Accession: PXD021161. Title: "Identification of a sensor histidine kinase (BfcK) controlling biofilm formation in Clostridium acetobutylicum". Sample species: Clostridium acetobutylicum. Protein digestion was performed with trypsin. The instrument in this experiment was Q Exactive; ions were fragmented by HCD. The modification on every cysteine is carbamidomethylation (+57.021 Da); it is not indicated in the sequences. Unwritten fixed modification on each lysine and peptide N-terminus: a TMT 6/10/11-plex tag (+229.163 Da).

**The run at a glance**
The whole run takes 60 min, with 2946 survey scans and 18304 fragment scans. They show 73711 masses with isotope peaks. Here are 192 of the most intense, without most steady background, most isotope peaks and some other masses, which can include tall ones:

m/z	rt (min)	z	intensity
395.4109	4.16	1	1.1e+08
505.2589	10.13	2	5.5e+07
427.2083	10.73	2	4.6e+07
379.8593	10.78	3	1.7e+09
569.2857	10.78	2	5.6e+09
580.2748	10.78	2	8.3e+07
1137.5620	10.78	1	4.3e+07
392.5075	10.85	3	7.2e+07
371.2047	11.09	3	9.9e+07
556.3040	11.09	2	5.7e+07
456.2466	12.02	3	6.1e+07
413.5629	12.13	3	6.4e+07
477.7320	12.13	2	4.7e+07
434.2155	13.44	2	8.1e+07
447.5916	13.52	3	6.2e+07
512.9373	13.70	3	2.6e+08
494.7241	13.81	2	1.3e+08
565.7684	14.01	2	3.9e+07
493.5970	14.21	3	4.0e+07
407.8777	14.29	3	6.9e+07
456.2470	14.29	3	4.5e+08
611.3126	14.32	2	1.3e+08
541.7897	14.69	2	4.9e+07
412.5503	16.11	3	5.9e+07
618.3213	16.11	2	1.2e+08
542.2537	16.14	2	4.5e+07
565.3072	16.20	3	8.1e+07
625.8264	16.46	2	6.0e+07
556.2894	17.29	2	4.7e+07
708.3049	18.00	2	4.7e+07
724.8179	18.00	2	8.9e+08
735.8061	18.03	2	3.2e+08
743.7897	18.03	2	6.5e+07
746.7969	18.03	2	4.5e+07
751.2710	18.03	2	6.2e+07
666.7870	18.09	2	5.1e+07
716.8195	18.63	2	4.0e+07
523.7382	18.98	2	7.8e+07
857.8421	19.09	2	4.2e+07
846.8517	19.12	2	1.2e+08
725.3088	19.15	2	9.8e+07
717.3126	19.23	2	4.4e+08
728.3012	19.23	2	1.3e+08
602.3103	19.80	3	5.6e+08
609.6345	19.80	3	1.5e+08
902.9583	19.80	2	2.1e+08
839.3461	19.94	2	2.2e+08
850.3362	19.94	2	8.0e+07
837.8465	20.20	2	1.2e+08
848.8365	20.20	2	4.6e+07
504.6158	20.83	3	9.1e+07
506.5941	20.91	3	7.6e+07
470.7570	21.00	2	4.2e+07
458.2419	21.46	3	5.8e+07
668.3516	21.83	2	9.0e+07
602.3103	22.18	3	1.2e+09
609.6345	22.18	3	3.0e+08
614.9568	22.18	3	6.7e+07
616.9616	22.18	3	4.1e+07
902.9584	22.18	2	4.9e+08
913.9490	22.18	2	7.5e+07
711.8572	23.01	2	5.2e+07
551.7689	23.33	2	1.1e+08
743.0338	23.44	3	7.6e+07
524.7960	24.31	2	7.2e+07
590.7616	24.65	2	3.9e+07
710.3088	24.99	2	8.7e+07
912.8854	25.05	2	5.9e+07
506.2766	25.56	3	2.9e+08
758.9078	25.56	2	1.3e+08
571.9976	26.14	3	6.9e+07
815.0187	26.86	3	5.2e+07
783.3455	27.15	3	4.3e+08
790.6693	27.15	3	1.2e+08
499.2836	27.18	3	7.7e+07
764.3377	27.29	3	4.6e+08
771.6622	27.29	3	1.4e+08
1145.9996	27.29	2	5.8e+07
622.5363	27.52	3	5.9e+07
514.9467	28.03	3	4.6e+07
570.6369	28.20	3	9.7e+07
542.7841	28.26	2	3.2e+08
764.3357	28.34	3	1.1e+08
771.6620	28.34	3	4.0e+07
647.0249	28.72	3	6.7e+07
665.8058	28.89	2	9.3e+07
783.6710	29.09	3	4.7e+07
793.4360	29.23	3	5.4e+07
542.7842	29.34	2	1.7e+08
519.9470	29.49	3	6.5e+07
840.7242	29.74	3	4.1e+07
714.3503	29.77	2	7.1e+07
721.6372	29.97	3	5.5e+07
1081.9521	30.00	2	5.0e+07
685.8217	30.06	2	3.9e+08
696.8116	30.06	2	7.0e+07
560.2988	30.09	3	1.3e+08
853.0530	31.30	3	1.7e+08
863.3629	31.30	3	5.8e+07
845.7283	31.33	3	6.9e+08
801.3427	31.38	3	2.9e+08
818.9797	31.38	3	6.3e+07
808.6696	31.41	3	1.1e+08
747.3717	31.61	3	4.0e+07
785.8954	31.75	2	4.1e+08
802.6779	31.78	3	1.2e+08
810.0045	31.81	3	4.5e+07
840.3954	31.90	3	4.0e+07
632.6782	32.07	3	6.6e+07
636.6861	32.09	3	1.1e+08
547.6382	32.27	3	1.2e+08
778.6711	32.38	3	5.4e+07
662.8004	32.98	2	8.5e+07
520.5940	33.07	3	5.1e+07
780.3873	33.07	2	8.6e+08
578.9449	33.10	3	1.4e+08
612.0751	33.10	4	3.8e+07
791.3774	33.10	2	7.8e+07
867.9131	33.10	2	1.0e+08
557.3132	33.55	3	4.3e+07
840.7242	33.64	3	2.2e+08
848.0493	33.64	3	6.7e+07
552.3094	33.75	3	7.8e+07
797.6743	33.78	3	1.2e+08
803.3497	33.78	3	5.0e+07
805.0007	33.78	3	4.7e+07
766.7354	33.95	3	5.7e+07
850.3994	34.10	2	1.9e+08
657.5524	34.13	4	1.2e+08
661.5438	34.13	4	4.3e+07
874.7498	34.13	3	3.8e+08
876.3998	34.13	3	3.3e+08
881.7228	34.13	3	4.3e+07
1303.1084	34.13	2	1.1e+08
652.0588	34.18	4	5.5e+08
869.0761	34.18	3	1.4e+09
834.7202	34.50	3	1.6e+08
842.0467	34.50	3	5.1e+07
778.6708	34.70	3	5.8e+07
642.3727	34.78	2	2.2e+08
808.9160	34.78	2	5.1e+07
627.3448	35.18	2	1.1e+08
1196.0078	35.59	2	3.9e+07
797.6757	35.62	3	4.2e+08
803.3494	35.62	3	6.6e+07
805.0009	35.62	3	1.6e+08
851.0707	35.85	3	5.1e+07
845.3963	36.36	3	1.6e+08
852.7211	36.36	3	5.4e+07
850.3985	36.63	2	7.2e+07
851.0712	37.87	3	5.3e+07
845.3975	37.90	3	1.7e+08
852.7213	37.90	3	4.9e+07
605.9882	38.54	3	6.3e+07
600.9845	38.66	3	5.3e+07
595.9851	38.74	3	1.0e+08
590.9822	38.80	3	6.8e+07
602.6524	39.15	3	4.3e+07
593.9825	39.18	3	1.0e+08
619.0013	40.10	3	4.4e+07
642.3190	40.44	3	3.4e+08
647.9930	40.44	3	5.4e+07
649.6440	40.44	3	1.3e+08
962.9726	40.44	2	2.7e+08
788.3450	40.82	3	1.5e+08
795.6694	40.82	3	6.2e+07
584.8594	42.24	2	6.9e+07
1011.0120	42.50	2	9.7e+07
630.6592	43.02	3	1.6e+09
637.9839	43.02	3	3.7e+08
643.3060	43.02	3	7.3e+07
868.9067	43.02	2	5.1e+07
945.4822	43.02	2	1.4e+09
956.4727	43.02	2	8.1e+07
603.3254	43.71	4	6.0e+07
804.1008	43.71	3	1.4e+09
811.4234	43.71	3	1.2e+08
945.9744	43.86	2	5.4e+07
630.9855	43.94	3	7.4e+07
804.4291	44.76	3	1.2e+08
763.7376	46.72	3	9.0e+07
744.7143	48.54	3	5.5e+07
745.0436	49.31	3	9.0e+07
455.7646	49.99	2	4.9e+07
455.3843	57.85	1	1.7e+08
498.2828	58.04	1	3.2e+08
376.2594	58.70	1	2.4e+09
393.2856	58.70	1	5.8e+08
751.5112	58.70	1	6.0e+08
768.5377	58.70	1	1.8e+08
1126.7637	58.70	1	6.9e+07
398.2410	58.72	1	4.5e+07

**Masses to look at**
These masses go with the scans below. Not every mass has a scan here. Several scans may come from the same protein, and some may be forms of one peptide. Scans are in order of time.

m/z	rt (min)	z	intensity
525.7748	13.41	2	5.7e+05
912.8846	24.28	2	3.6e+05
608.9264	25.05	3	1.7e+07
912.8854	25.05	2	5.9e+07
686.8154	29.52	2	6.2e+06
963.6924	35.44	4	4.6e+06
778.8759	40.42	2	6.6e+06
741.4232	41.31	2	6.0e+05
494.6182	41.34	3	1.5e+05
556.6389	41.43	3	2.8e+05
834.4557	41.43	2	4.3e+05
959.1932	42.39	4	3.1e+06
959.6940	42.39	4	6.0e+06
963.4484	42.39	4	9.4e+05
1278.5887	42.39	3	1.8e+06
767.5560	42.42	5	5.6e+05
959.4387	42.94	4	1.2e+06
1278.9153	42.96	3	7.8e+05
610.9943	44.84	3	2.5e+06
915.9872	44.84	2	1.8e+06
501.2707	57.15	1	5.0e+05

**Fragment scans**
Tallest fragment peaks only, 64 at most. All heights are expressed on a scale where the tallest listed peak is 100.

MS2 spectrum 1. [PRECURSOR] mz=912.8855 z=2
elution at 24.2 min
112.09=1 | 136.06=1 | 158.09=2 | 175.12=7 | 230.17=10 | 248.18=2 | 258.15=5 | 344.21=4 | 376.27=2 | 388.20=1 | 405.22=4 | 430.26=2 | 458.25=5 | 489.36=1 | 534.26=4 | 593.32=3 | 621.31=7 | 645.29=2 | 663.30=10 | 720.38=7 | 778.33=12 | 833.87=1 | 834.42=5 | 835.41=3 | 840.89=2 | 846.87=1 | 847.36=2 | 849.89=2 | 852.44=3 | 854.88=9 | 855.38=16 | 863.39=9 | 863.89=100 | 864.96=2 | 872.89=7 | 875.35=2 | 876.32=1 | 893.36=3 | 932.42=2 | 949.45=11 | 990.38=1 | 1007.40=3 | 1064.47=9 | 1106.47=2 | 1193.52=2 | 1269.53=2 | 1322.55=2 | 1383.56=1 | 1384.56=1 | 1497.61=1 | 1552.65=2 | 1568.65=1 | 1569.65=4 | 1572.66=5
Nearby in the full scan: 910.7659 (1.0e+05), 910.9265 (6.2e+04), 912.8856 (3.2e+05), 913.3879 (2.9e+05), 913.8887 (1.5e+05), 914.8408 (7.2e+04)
Suggested sequence: NNYVNDDEEFT[+79.9663]R
Probability correct: 99%
Marked peaks:
175.12: y1
344.21: b1
458.25: b2
621.31: b3
720.38: b4
834.42: b5
949.45: b6
1064.47: b7
1193.52: b8
1322.55: b9
158.09: y1-NH3
258.15: y2-H3PO4
405.22: y3-H3PO4
534.26: y4-H3PO4
663.30: y5-H3PO4
778.33: y6-H3PO4
893.36: y7-H3PO4
1007.40: y8-H3PO4
1106.47: y9-H3PO4
1269.53: y10-H3PO4
1383.56: y11-H3PO4
932.42: b6-NH3
430.26: a2
593.32: a3
863.89: p-H3PO4++
112.09: Imm-R-NH3
230.17: intact tag
1384.56: y11-H3PO4 M+1

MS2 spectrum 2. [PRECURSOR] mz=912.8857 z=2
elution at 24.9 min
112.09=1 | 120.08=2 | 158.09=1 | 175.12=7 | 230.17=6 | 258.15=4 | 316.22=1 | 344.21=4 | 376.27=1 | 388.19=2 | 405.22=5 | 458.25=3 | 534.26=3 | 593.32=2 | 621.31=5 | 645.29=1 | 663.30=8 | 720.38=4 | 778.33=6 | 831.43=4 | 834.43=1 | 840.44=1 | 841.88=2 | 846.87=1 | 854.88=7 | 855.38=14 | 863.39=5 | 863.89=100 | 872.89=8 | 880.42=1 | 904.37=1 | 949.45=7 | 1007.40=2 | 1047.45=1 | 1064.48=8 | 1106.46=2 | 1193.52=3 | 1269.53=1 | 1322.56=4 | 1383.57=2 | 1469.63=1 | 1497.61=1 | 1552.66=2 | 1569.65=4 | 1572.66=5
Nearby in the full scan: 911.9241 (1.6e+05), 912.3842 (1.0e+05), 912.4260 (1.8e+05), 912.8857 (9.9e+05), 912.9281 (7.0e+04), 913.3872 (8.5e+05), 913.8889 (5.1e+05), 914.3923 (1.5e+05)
The same precursor as scan 1. Recurring here: that scan's b3, b4, b5, b6, b7, b8, b9 and y1.
Suggested sequence: NNYVNDDEEFT[+79.9663]R
Probability correct: 99%
Marked peaks:
175.12: y1
344.21: b1
458.25: b2
621.31: b3
720.38: b4
834.43: b5
949.45: b6
1064.48: b7
1193.52: b8
1322.56: b9
1469.63: b10
158.09: y1-NH3
258.15: y2-H3PO4
405.22: y3-H3PO4
534.26: y4-H3PO4
663.30: y5-H3PO4
778.33: y6-H3PO4
1007.40: y8-H3PO4
1106.46: y9-H3PO4
1269.53: y10-H3PO4
1383.57: y11-H3PO4
1047.45: b7-NH3
1552.66: b11-H3PO4
316.22: a1
593.32: a3
863.89: p-H3PO4++
904.37: p-NH3++
112.09: Imm-R-NH3
120.08: Imm-F
230.17: intact tag

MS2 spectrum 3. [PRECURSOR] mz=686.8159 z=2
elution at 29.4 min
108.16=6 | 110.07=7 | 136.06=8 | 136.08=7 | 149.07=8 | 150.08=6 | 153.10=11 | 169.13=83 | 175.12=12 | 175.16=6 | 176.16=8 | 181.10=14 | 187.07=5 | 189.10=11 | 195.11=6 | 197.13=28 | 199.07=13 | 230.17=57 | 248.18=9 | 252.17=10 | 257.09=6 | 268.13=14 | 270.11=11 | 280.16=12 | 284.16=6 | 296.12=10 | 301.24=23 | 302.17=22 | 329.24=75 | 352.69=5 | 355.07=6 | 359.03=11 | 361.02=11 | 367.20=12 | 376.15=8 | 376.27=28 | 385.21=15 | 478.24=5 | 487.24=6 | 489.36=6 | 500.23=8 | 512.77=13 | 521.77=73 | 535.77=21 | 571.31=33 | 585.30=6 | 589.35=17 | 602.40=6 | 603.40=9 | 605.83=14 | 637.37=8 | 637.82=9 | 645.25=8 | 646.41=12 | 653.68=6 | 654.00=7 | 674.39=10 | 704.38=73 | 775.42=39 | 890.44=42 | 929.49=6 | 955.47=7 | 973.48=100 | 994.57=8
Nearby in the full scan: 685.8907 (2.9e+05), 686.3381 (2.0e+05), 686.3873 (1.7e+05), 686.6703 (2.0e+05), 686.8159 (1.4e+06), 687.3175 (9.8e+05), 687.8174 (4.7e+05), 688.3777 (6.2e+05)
Suggested sequence: VPYDADT[+79.9663]PVS
Probability correct: 99%
Marked peaks:
302.17: y3
329.24: b1
589.35: b3
704.38: b4
775.42: b5
890.44: b6
284.16: y3-H2O
385.21: y4-H3PO4
500.23: y5-H3PO4
973.48: b7-H3PO4
301.24: a1
637.82: p-H3PO4++
376.15: PYD internal
136.08: Imm-Y
230.17: intact tag

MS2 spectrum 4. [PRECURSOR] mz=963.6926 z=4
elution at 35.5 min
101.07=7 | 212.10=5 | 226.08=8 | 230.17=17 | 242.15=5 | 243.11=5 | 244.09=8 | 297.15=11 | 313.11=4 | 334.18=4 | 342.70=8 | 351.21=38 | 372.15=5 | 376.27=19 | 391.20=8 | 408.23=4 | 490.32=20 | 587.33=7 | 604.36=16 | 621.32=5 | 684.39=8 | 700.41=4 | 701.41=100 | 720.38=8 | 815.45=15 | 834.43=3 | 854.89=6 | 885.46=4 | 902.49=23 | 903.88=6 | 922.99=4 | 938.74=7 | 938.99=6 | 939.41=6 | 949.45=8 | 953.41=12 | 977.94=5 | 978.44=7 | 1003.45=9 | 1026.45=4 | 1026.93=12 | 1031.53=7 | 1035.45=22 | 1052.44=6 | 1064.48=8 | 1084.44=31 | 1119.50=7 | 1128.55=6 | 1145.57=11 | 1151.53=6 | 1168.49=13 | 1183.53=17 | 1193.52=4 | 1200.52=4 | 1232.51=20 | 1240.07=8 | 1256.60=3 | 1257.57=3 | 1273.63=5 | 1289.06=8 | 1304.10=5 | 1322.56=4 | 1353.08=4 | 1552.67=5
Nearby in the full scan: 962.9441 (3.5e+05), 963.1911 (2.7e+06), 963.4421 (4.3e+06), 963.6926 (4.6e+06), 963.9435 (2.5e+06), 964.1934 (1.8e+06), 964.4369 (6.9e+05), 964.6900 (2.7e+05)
Suggested sequence: NNYVNDDEEFT[+79.9663]RVM[+15.9949]DPAQIQNESNPNNK via the M+2 peak
Probability correct: 99%
Marked peaks:
376.27: y1
490.32: y2
604.36: y3
701.41: y4
351.21: y4++
815.45: y5
408.23: y5++
902.49: y6
1031.53: y7
1145.57: y8
1273.63: y9
621.32: b3
720.38: b4
834.43: b5
949.45: b6
1064.48: b7
1193.52: b8
1322.56: b9
903.88: b12++
953.41: b13++
1026.93: b14++
1084.44: b15++
1168.49: b17++
1232.51: b18++
1289.06: b19++
1353.08: b20++
587.33: y3-NH3
684.39: y4-NH3
342.70: y4-NH3++
885.46: y6-NH3
1128.55: y8-NH3
1256.60: y9-NH3
1552.67: b11-H3PO4
854.89: b12-H3PO4++
977.94: b14-H3PO4++
1035.45: b15-H3PO4++
1119.50: b17-H3PO4++
1183.53: b18-H3PO4++
1240.07: b19-H3PO4++
1304.10: b20-H3PO4++
212.10: NP internal
226.08: NE-H2O internal
242.15: QI internal
243.11: QN internal
244.09: NE internal
297.15: PAQ internal
372.15: QNE internal
101.07: Imm-Q
230.17: intact tag
978.44: b14-H3PO4++ M+1

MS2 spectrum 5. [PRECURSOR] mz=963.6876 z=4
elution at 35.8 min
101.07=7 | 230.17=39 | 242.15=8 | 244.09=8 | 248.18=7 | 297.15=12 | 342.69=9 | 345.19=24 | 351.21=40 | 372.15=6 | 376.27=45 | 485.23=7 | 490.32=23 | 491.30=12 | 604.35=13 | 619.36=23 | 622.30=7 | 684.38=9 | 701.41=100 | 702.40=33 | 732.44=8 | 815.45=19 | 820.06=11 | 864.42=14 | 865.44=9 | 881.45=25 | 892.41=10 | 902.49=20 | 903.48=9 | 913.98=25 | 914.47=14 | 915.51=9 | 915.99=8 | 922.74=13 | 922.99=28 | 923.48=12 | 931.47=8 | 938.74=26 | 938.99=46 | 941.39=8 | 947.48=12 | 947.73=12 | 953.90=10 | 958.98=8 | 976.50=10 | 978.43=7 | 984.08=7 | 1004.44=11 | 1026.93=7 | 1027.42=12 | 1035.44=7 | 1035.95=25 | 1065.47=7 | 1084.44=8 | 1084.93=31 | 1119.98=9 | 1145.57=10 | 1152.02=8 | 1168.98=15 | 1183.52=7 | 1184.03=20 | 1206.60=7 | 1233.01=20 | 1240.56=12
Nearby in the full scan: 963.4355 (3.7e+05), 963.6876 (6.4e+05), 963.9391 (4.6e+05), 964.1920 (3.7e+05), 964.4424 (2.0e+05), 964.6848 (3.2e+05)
Suggested sequence: N[+0.9840]NY[+79.9663]VNDDEEFTRVM[+15.9949]DPAQIQNESNPNNK via the M+1 peak
Probability correct: 80%
Lower-ranked matches: NN[+0.9840]Y[+79.9663]VNDDEEFTRVM[+15.9949]DPAQIQNESNPNNK via the M+1 peak, 5%; NNY[+79.9663]VN[+0.9840]DDEEFTRVM[+15.9949]DPAQIQNESNPNNK via the M+1 peak, 5%
Marked peaks, taking the likeliest candidate:
376.27: y1
490.32: y2
604.35: y3
701.41: y4
351.21: y4++
815.45: y5
902.49: y6
1145.57: y8
345.19: b1
953.90: b13++
1027.42: b14++
1084.93: b15++
1168.98: b17++
1233.01: b18++
684.38: y4-NH3
342.69: y4-NH3++
297.15: PAQ internal
372.15: QNE internal
485.23: IQNE internal
101.07: Imm-Q
230.17: intact tag

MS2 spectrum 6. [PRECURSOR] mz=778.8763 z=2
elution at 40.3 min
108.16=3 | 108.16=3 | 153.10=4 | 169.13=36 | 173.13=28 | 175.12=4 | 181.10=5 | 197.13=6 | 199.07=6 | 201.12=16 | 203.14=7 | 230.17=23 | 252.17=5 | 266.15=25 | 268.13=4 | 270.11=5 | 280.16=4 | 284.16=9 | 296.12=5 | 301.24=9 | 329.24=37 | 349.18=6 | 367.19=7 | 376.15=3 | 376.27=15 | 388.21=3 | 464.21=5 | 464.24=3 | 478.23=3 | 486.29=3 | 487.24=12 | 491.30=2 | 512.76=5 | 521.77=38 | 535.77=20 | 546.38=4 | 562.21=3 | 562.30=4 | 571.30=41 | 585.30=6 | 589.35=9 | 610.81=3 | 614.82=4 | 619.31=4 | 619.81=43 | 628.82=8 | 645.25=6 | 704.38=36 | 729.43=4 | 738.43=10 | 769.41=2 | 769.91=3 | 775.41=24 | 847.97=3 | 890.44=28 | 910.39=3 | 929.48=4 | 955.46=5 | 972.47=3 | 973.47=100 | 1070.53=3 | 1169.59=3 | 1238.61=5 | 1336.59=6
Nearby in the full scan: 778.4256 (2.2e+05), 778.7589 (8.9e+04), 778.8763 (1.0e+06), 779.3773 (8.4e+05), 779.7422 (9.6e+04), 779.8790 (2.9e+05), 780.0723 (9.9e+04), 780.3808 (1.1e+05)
Compared with scan 3, the neutral mass is about 184.12 Da heavier. The peaks in common include scan 3's b1, b3, b4, b5 and b6. Shifted by that mass: scan 3's y3 to 486.29 (y5 here).
Suggested sequence: VPYDADT[+79.9663]PVSIA
Probability correct: 99%
Marked peaks:
203.14: y2
486.29: y5
329.24: b1
589.35: b3
704.38: b4
775.41: b5
890.44: b6
973.47: b7-H3PO4
1070.53: b8-H3PO4
1169.59: b9-H3PO4
1336.59: b10-H2O
301.24: a1
266.15: PVS-H2O internal
284.16: PVS internal
376.15: PYD internal
562.21: PYDAD internal
230.17: intact tag

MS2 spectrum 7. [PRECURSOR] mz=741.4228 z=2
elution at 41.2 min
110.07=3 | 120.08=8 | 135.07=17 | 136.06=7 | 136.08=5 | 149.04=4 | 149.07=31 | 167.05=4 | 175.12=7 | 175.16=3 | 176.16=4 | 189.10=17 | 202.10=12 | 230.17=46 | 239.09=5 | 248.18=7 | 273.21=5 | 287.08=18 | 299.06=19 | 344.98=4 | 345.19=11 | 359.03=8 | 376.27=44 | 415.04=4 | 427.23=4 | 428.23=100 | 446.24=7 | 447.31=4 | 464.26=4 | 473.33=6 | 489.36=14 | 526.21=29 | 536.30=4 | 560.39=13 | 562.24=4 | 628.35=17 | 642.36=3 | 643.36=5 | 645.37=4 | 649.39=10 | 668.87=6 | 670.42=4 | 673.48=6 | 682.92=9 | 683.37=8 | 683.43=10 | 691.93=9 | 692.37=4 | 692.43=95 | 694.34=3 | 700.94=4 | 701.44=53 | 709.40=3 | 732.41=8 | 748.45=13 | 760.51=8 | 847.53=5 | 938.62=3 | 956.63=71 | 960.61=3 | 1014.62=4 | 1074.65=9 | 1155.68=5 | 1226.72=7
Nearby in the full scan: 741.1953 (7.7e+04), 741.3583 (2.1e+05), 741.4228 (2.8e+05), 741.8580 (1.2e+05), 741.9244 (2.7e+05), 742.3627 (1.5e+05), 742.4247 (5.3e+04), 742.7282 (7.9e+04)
Suggested sequence: DT[+79.9663]PVSIALK
Probability correct: 99%
Marked peaks:
376.27: y1
489.36: y2
560.39: y3
673.48: y4
760.51: y5
956.63: y7
345.19: b1
526.21: b2
938.62: y7-H2O
428.23: b2-H3PO4
692.43: p-H3PO4++
732.41: p-H2O++
230.17: intact tag

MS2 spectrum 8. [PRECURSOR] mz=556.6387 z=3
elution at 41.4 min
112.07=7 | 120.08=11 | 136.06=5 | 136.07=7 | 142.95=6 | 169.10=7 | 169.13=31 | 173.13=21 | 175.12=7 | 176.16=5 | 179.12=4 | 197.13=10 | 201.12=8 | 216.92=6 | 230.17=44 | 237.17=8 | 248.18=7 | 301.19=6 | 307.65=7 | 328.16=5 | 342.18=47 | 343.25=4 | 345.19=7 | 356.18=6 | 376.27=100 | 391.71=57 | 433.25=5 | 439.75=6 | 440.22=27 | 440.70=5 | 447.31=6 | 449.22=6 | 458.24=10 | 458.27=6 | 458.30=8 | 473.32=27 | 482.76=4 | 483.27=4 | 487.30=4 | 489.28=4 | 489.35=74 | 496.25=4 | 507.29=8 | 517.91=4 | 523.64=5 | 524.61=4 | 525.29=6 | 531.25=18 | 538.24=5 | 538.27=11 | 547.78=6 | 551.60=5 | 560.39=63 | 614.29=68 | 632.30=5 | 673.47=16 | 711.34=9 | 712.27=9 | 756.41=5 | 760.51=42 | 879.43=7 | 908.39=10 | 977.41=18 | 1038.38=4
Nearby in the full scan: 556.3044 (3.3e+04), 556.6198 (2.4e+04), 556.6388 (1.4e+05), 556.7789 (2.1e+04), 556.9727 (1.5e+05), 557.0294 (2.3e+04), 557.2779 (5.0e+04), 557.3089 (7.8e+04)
Relative to scan 7, the neutral mass is about 186.06 Da heavier. The peaks in common include that scan's b1, y1, y2, y3, y4 and y5. Shifted by that mass: that scan's b2 to 712.27 (b4 here).
Suggested sequence: DADT[+79.9663]PVSIALK
Probability correct: 99%
Marked peaks:
376.27: y1
489.35: y2
560.39: y3
673.47: y4
760.51: y5
345.19: b1
531.25: b3
712.27: b4
908.39: b6
614.29: b4-H3PO4
711.34: b5-H3PO4
977.41: b7-H2O
169.13: PV-CO internal
173.13: SI-CO internal
197.13: PV internal
201.12: SI internal
230.17: intact tag

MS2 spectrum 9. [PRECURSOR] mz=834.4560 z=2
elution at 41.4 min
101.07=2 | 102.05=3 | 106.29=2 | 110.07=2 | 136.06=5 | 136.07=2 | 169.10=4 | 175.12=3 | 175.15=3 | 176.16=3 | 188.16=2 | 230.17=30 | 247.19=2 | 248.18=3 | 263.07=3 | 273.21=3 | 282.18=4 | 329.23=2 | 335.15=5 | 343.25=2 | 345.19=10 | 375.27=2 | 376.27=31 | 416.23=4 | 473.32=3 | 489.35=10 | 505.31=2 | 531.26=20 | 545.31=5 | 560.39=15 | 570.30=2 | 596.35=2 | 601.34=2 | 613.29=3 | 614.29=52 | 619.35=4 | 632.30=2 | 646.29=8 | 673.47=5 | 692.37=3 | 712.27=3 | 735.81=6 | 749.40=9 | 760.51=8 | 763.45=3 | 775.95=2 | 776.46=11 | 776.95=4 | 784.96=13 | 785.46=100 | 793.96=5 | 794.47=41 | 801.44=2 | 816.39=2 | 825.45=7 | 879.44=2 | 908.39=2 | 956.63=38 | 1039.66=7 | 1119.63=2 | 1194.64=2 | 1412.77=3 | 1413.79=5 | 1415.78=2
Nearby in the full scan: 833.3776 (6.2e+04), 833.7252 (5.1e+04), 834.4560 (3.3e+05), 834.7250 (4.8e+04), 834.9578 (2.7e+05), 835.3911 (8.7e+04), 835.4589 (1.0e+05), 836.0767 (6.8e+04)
Same neutral mass as scan 8, at another charge and at about the same time. Shared peaks include that scan's b3, b4, b6, y1, y2, y3, y4 and y5.
Suggested sequence: DADT[+79.9663]PVSIALK
Probability correct: 99%
Marked peaks:
376.27: y1
489.35: y2
560.39: y3
673.47: y4
760.51: y5
956.63: y7
345.19: b1
416.23: b2
531.26: b3
712.27: b4
908.39: b6
1039.66: y8-H3PO4
1119.63: y8-H2O
614.29: b4-H3PO4
1194.64: b10-H3PO4
785.46: p-H3PO4++
825.45: p-H2O++
230.17: intact tag

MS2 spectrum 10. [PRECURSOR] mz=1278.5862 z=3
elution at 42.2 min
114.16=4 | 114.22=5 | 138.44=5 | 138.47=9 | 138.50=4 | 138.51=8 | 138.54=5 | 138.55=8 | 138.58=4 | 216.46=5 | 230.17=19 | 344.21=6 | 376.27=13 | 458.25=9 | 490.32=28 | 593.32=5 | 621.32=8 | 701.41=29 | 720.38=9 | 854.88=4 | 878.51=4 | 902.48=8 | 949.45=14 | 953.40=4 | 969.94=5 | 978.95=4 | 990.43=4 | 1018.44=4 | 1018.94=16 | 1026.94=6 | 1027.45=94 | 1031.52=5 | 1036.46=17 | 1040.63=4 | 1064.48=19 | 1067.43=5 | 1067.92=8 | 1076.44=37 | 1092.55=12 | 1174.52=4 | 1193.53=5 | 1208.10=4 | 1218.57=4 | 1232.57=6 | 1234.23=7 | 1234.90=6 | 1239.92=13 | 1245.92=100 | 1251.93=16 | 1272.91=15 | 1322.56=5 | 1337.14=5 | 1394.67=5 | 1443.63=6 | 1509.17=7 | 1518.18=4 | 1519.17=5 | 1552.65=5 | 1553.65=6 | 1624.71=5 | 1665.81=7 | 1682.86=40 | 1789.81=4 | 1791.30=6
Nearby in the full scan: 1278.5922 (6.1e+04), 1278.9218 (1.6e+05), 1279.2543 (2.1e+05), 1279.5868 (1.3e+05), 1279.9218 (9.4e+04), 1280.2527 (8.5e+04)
Compared with scan 2, the neutral mass is about 2008.98 Da heavier. Recurring here: scan 2's b1, b2, b3, b4, b6, b7, b8 and b9.
Suggested sequence: NNYVNDDEEFT[+79.9663]RVMDPAQIQNESNPNNK
Probability correct: 99%
Marked peaks:
376.27: y1
490.32: y2
701.41: y4
902.48: y6
1031.52: y7
1682.86: y13
1092.55: y17++
344.21: b1
458.25: b2
621.32: b3
720.38: b4
949.45: b6
1064.48: b7
1193.53: b8
1322.56: b9
953.40: b13++
1018.94: b14++
1076.44: b15++
1665.81: y13-NH3
1552.65: b11-H3PO4
854.88: b12-H3PO4++
969.94: b14-H3PO4++
1027.45: b15-H3PO4++
1067.43: b15-H2O++
1067.92: b15-NH3++
1518.18: b24-H3PO4++
593.32: a3
1245.92: p-H3PO4+++
1272.91: p-NH3+++
230.17: intact tag
1553.65: b11-H3PO4 M+1

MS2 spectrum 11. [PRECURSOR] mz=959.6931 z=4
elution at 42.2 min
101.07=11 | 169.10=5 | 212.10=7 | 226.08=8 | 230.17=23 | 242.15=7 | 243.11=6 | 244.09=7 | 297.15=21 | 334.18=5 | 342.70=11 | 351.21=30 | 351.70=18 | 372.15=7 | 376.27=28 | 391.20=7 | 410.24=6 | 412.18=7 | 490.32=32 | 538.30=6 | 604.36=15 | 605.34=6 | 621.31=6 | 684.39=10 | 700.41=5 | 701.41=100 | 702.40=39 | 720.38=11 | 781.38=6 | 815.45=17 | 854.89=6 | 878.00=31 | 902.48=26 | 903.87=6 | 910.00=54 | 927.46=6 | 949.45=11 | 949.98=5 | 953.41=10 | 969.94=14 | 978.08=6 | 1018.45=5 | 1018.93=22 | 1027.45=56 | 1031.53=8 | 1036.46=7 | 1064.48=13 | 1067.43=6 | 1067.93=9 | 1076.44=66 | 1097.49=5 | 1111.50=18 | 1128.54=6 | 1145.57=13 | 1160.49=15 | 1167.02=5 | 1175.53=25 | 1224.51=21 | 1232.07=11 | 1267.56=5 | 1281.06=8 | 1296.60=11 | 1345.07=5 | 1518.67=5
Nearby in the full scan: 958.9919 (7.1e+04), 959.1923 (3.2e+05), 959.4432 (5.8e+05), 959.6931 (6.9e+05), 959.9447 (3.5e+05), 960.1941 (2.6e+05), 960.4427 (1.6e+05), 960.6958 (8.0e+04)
Suggested sequence: NNYVNDDEEFT[+79.9663]RVMDPAQIQNESNPNNK via the M+2 peak
Probability correct: 95%
Marked peaks:
376.27: y1
490.32: y2
604.36: y3
701.41: y4
351.21: y4++
815.45: y5
902.48: y6
1031.53: y7
1145.57: y8
621.31: b3
720.38: b4
949.45: b6
1064.48: b7
903.87: b12++
953.41: b13++
1018.93: b14++
1076.44: b15++
1160.49: b17++
1224.51: b18++
1281.06: b19++
1345.07: b20++
684.39: y4-NH3
342.70: y4-NH3++
1128.54: y8-NH3
854.89: b12-H3PO4++
969.94: b14-H3PO4++
1027.45: b15-H3PO4++
1067.43: b15-H2O++
1067.93: b15-NH3++
1111.50: b17-H3PO4++
1232.07: b19-H3PO4++
169.10: PA internal
212.10: NP internal
226.08: NE-H2O internal
242.15: QI internal
243.11: QN internal
244.09: NE internal
297.15: PAQ internal
372.15: QNE internal
410.24: PAQI internal
412.18: DPAQ internal
538.30: PAQIQ internal
101.07: Imm-Q
230.17: intact tag

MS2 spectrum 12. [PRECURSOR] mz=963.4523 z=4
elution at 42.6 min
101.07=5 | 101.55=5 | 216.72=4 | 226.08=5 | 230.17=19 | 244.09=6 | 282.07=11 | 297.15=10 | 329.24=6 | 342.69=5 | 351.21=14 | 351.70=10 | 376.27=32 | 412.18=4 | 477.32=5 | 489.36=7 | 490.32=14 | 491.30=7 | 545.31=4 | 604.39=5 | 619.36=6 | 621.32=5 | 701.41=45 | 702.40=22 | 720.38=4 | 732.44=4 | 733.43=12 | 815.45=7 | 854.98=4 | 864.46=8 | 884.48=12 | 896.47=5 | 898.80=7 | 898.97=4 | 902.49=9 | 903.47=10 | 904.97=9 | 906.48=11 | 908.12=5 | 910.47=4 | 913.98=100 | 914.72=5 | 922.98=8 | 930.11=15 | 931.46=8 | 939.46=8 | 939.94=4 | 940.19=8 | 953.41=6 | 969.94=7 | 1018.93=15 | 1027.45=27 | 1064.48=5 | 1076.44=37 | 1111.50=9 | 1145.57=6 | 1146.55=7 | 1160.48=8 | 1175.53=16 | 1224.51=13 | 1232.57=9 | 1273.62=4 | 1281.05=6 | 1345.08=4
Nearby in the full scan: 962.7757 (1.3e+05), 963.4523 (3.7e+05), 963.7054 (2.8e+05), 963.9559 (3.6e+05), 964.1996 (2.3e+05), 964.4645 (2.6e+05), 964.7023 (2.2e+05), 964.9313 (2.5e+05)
Suggested sequence: NNYVNDDEEFT[+79.9663]RVMDP[+15.9949]AQIQNESNPNNK via the M+1 peak
Probability correct: 90%
Marked peaks:
376.27: y1
490.32: y2
701.41: y4
351.21: y4++
815.45: y5
902.49: y6
1145.57: y8
1273.62: y9
621.32: b3
720.38: b4
1064.48: b7
953.41: b13++
1018.93: b14++
1076.44: b15++
342.69: y4-NH3++
884.48: y6-H2O
969.94: b14-H3PO4++
1027.45: b15-H3PO4++
101.07: Imm-Q
230.17: intact tag

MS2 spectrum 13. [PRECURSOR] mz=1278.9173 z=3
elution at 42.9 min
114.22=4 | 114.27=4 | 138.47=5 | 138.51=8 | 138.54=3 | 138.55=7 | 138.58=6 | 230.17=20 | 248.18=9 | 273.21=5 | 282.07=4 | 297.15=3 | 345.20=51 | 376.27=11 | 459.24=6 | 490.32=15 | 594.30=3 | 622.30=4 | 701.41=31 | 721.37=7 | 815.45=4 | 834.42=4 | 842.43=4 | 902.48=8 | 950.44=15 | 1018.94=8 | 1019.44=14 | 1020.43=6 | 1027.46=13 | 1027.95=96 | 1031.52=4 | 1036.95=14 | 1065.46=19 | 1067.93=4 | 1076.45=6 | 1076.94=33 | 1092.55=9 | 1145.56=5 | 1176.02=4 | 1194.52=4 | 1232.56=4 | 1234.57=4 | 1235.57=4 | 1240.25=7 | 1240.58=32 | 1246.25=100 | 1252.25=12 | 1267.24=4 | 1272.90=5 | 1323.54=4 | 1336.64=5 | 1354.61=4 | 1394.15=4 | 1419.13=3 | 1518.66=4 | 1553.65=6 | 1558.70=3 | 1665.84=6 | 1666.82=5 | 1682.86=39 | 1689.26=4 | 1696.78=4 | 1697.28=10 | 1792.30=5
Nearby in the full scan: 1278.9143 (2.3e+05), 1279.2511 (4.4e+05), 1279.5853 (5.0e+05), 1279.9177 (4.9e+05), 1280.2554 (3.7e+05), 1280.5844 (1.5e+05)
Compared with scan 10, this peptide measures about 0.99 Da heavier. The peaks in common include that scan's y1, y2, y4, y6, y7, y13 and y17++. Shifted by that mass: scan 10's b1 to 345.20, b2 to 459.24, b3 to 622.30, b4 to 721.37, b6 to 950.44.
Suggested sequence: N[+0.9840]NYVNDDEEFT[+79.9663]RVMDPAQIQNESNPNNK
Probability correct: 90%
Marked peaks:
376.27: y1
490.32: y2
701.41: y4
815.45: y5
902.48: y6
1031.52: y7
1145.56: y8
1682.86: y13
1092.55: y17++
345.20: b1
459.24: b2
622.30: b3
721.37: b4
950.44: b6
1065.46: b7
1323.54: b9
1076.94: b15++
1665.84: y13-NH3
1336.64: y21-H3PO4++
1394.15: y22-H3PO4++
1696.78: y27-H3PO4++
1553.65: b11-H3PO4
1027.95: b15-H3PO4++
1067.93: b15-H2O++
1176.02: b18-H3PO4++
1232.56: b19-H3PO4++
1518.66: b24-H3PO4++
594.30: a3
1246.25: p-H3PO4+++
1272.90: p-H2O+++
297.15: PAQ internal
230.17: intact tag
1697.28: y27-H3PO4++ M+1

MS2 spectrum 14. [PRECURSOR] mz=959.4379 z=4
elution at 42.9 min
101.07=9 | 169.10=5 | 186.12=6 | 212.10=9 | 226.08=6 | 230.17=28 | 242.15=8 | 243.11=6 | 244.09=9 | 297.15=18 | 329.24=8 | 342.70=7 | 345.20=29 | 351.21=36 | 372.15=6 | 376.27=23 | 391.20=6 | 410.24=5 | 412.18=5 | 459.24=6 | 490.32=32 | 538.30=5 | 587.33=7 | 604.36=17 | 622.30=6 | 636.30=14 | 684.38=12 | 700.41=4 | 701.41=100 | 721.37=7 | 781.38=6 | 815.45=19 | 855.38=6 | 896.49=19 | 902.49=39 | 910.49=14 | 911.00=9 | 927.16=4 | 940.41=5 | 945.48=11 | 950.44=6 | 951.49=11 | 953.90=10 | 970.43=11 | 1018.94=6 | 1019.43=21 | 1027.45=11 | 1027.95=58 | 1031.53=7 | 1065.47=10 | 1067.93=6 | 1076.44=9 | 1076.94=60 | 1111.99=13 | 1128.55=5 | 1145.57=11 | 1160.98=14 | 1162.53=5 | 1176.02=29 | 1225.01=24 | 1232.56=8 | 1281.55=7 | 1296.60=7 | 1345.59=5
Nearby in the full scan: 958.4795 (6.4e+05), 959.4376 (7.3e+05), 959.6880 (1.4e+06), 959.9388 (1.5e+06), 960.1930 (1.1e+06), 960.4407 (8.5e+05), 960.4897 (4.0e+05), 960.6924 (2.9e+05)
Same neutral mass as scan 13, in a different charge state and at about the same time. The peaks in common include that scan's b15++, y1, y2, y4, y5, y6, y7 and y8.
Suggested sequence: N[+0.9840]NYVNDDEEFT[+79.9663]RVMDPAQIQNESNPNNK
Probability correct: 85%
Lower-ranked matches: NN[+0.9840]YVNDDEEFT[+79.9663]RVMDPAQIQNESNPNNK, 5%
Marked peaks, taking the likeliest candidate:
376.27: y1
490.32: y2
604.36: y3
701.41: y4
351.21: y4++
815.45: y5
902.49: y6
1031.53: y7
1145.57: y8
345.20: b1
459.24: b2
622.30: b3
721.37: b4
950.44: b6
1065.47: b7
953.90: b13++
1019.43: b14++
1076.94: b15++
1160.98: b17++
1225.01: b18++
1281.55: b19++
1345.59: b20++
587.33: y3-NH3
684.38: y4-NH3
342.70: y4-NH3++
1128.55: y8-NH3
855.38: b12-H3PO4++
970.43: b14-H3PO4++
1027.95: b15-H3PO4++
1067.93: b15-H2O++
1111.99: b17-H3PO4++
1176.02: b18-H3PO4++
1232.56: b19-H3PO4++
1296.60: b20-H3PO4++
169.10: PA internal
212.10: NP internal
226.08: NE-H2O internal
242.15: QI internal
243.11: QN internal
244.09: NE internal
297.15: PAQ internal
372.15: QNE internal
410.24: PAQI internal
412.18: DPAQ internal
538.30: PAQIQ internal
101.07: Imm-Q
230.17: intact tag

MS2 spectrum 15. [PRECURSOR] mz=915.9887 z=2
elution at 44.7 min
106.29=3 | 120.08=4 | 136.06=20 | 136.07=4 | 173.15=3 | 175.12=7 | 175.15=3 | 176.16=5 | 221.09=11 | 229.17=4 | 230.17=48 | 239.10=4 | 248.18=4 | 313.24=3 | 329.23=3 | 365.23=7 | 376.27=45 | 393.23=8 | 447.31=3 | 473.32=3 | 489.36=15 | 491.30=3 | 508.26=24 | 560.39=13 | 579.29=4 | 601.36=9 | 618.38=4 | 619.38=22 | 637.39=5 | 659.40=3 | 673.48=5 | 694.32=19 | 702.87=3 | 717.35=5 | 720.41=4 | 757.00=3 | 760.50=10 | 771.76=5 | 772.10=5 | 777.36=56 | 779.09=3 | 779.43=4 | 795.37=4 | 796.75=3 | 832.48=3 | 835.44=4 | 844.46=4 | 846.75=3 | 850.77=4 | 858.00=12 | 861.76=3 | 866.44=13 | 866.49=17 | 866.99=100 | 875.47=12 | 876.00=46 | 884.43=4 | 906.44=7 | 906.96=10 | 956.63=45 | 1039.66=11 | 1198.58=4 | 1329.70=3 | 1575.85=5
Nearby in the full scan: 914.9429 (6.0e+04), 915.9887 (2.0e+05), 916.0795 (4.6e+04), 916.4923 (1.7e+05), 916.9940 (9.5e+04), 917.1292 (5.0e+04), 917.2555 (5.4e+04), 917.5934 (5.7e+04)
Against scan 9, this peptide measures about 163.07 Da heavier. Recurring here: that scan's y1, y2, y3, y4, y5 and y7. Shifted by that mass: that scan's b1 to 508.26 (b2 here), b2 to 579.29 (b3 here), b3 to 694.32 (b4 here).
Suggested sequence: YDADT[+79.9663]PVSIALK
Probability correct: 99%
Marked peaks:
376.27: y1
489.36: y2
560.39: y3
673.48: y4
760.50: y5
956.63: y7
393.23: b1
508.26: b2
579.29: b3
694.32: b4
1039.66: y8-H3PO4
777.36: b5-H3PO4
365.23: a1
866.99: p-H3PO4++
136.07: Imm-Y
230.17: intact tag

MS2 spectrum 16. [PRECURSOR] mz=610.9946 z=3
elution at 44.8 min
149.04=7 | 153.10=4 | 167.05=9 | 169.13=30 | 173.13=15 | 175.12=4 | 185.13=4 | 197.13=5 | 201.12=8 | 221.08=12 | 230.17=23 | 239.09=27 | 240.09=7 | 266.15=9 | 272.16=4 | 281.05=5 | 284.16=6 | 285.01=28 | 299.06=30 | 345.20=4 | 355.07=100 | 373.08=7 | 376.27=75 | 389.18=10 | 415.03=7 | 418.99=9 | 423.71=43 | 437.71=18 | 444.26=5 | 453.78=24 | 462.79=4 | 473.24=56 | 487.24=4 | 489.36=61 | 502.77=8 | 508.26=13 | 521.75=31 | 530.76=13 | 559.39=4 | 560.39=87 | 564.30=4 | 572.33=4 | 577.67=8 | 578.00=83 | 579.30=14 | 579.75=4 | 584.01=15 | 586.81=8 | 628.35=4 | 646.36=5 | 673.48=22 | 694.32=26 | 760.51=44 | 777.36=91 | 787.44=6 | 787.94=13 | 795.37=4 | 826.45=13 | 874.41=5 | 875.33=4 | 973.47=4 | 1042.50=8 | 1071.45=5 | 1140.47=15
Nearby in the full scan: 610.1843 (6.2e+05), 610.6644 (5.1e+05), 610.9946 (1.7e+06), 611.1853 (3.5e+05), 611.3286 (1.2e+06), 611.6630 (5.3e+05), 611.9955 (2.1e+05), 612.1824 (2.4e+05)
Same neutral mass as scan 15, in a different charge state and at about the same time. Shared peaks include that scan's b2, b3, b4, y1, y2, y3, y4 and y5.
Suggested sequence: YDADT[+79.9663]PVSIALK
Probability correct: 99%
Marked peaks:
376.27: y1
489.36: y2
560.39: y3
673.48: y4
760.51: y5
508.26: b2
579.30: b3
694.32: b4
875.33: b5
1071.45: b7
777.36: b5-H3PO4
874.41: b6-H3PO4
973.47: b7-H3PO4
1140.47: b8-H2O
266.15: PVS-H2O internal
272.16: SIA internal
284.16: PVS internal
230.17: intact tag

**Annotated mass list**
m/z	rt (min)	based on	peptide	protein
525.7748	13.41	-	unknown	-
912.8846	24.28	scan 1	NNYVNDDEEFT[+79.9663]R	CA_C1728
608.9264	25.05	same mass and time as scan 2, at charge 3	NNYVNDDEEFT[+79.9663]R	CA_C1728
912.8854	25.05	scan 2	NNYVNDDEEFT[+79.9663]R	CA_C1728
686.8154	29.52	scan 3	VPYDADT[+79.9663]PVS	CA_C1728
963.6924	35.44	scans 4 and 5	NNYVNDDEEFT[+79.9663]RVM[+15.9949]DPAQIQNESNPNNK via the M+2 peak	CA_C1728
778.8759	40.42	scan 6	VPYDADT[+79.9663]PVSIA	CA_C1728
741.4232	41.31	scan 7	DT[+79.9663]PVSIALK	CA_C1728
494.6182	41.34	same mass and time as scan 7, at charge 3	DT[+79.9663]PVSIALK	CA_C1728
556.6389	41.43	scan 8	DADT[+79.9663]PVSIALK	CA_C1728
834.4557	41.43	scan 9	DADT[+79.9663]PVSIALK	CA_C1728
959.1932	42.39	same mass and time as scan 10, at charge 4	NNYVNDDEEFT[+79.9663]RVMDPAQIQNESNPNNK	CA_C1728
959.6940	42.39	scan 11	NNYVNDDEEFT[+79.9663]RVMDPAQIQNESNPNNK via the M+2 peak	CA_C1728
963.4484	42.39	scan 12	NNYVNDDEEFT[+79.9663]RVMDP[+15.9949]AQIQNESNPNNK via the M+1 peak	CA_C1728
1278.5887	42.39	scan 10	NNYVNDDEEFT[+79.9663]RVMDPAQIQNESNPNNK	CA_C1728
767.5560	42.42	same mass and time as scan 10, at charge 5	NNYVNDDEEFT[+79.9663]RVMDPAQIQNESNPNNK	CA_C1728
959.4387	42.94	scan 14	N[+0.9840]NYVNDDEEFT[+79.9663]RVMDPAQIQNESNPNNK	CA_C1728
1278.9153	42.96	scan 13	N[+0.9840]NYVNDDEEFT[+79.9663]RVMDPAQIQNESNPNNK	CA_C1728
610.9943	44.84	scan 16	YDADT[+79.9663]PVSIALK	CA_C1728
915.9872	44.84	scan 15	YDADT[+79.9663]PVSIALK	CA_C1728
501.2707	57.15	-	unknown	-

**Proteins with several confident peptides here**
- Scans 1, 2, 3, 4, 5, 6, 7, 8, 9, 10, 11, 12, 13, 14, 15 and 16: 7 peptides of Probable serine/threonine-protein kinase CA_C1728 (CA_C1728, Q97IC2). These scans cover residues 207-220 and 271-298 of its 657 residues.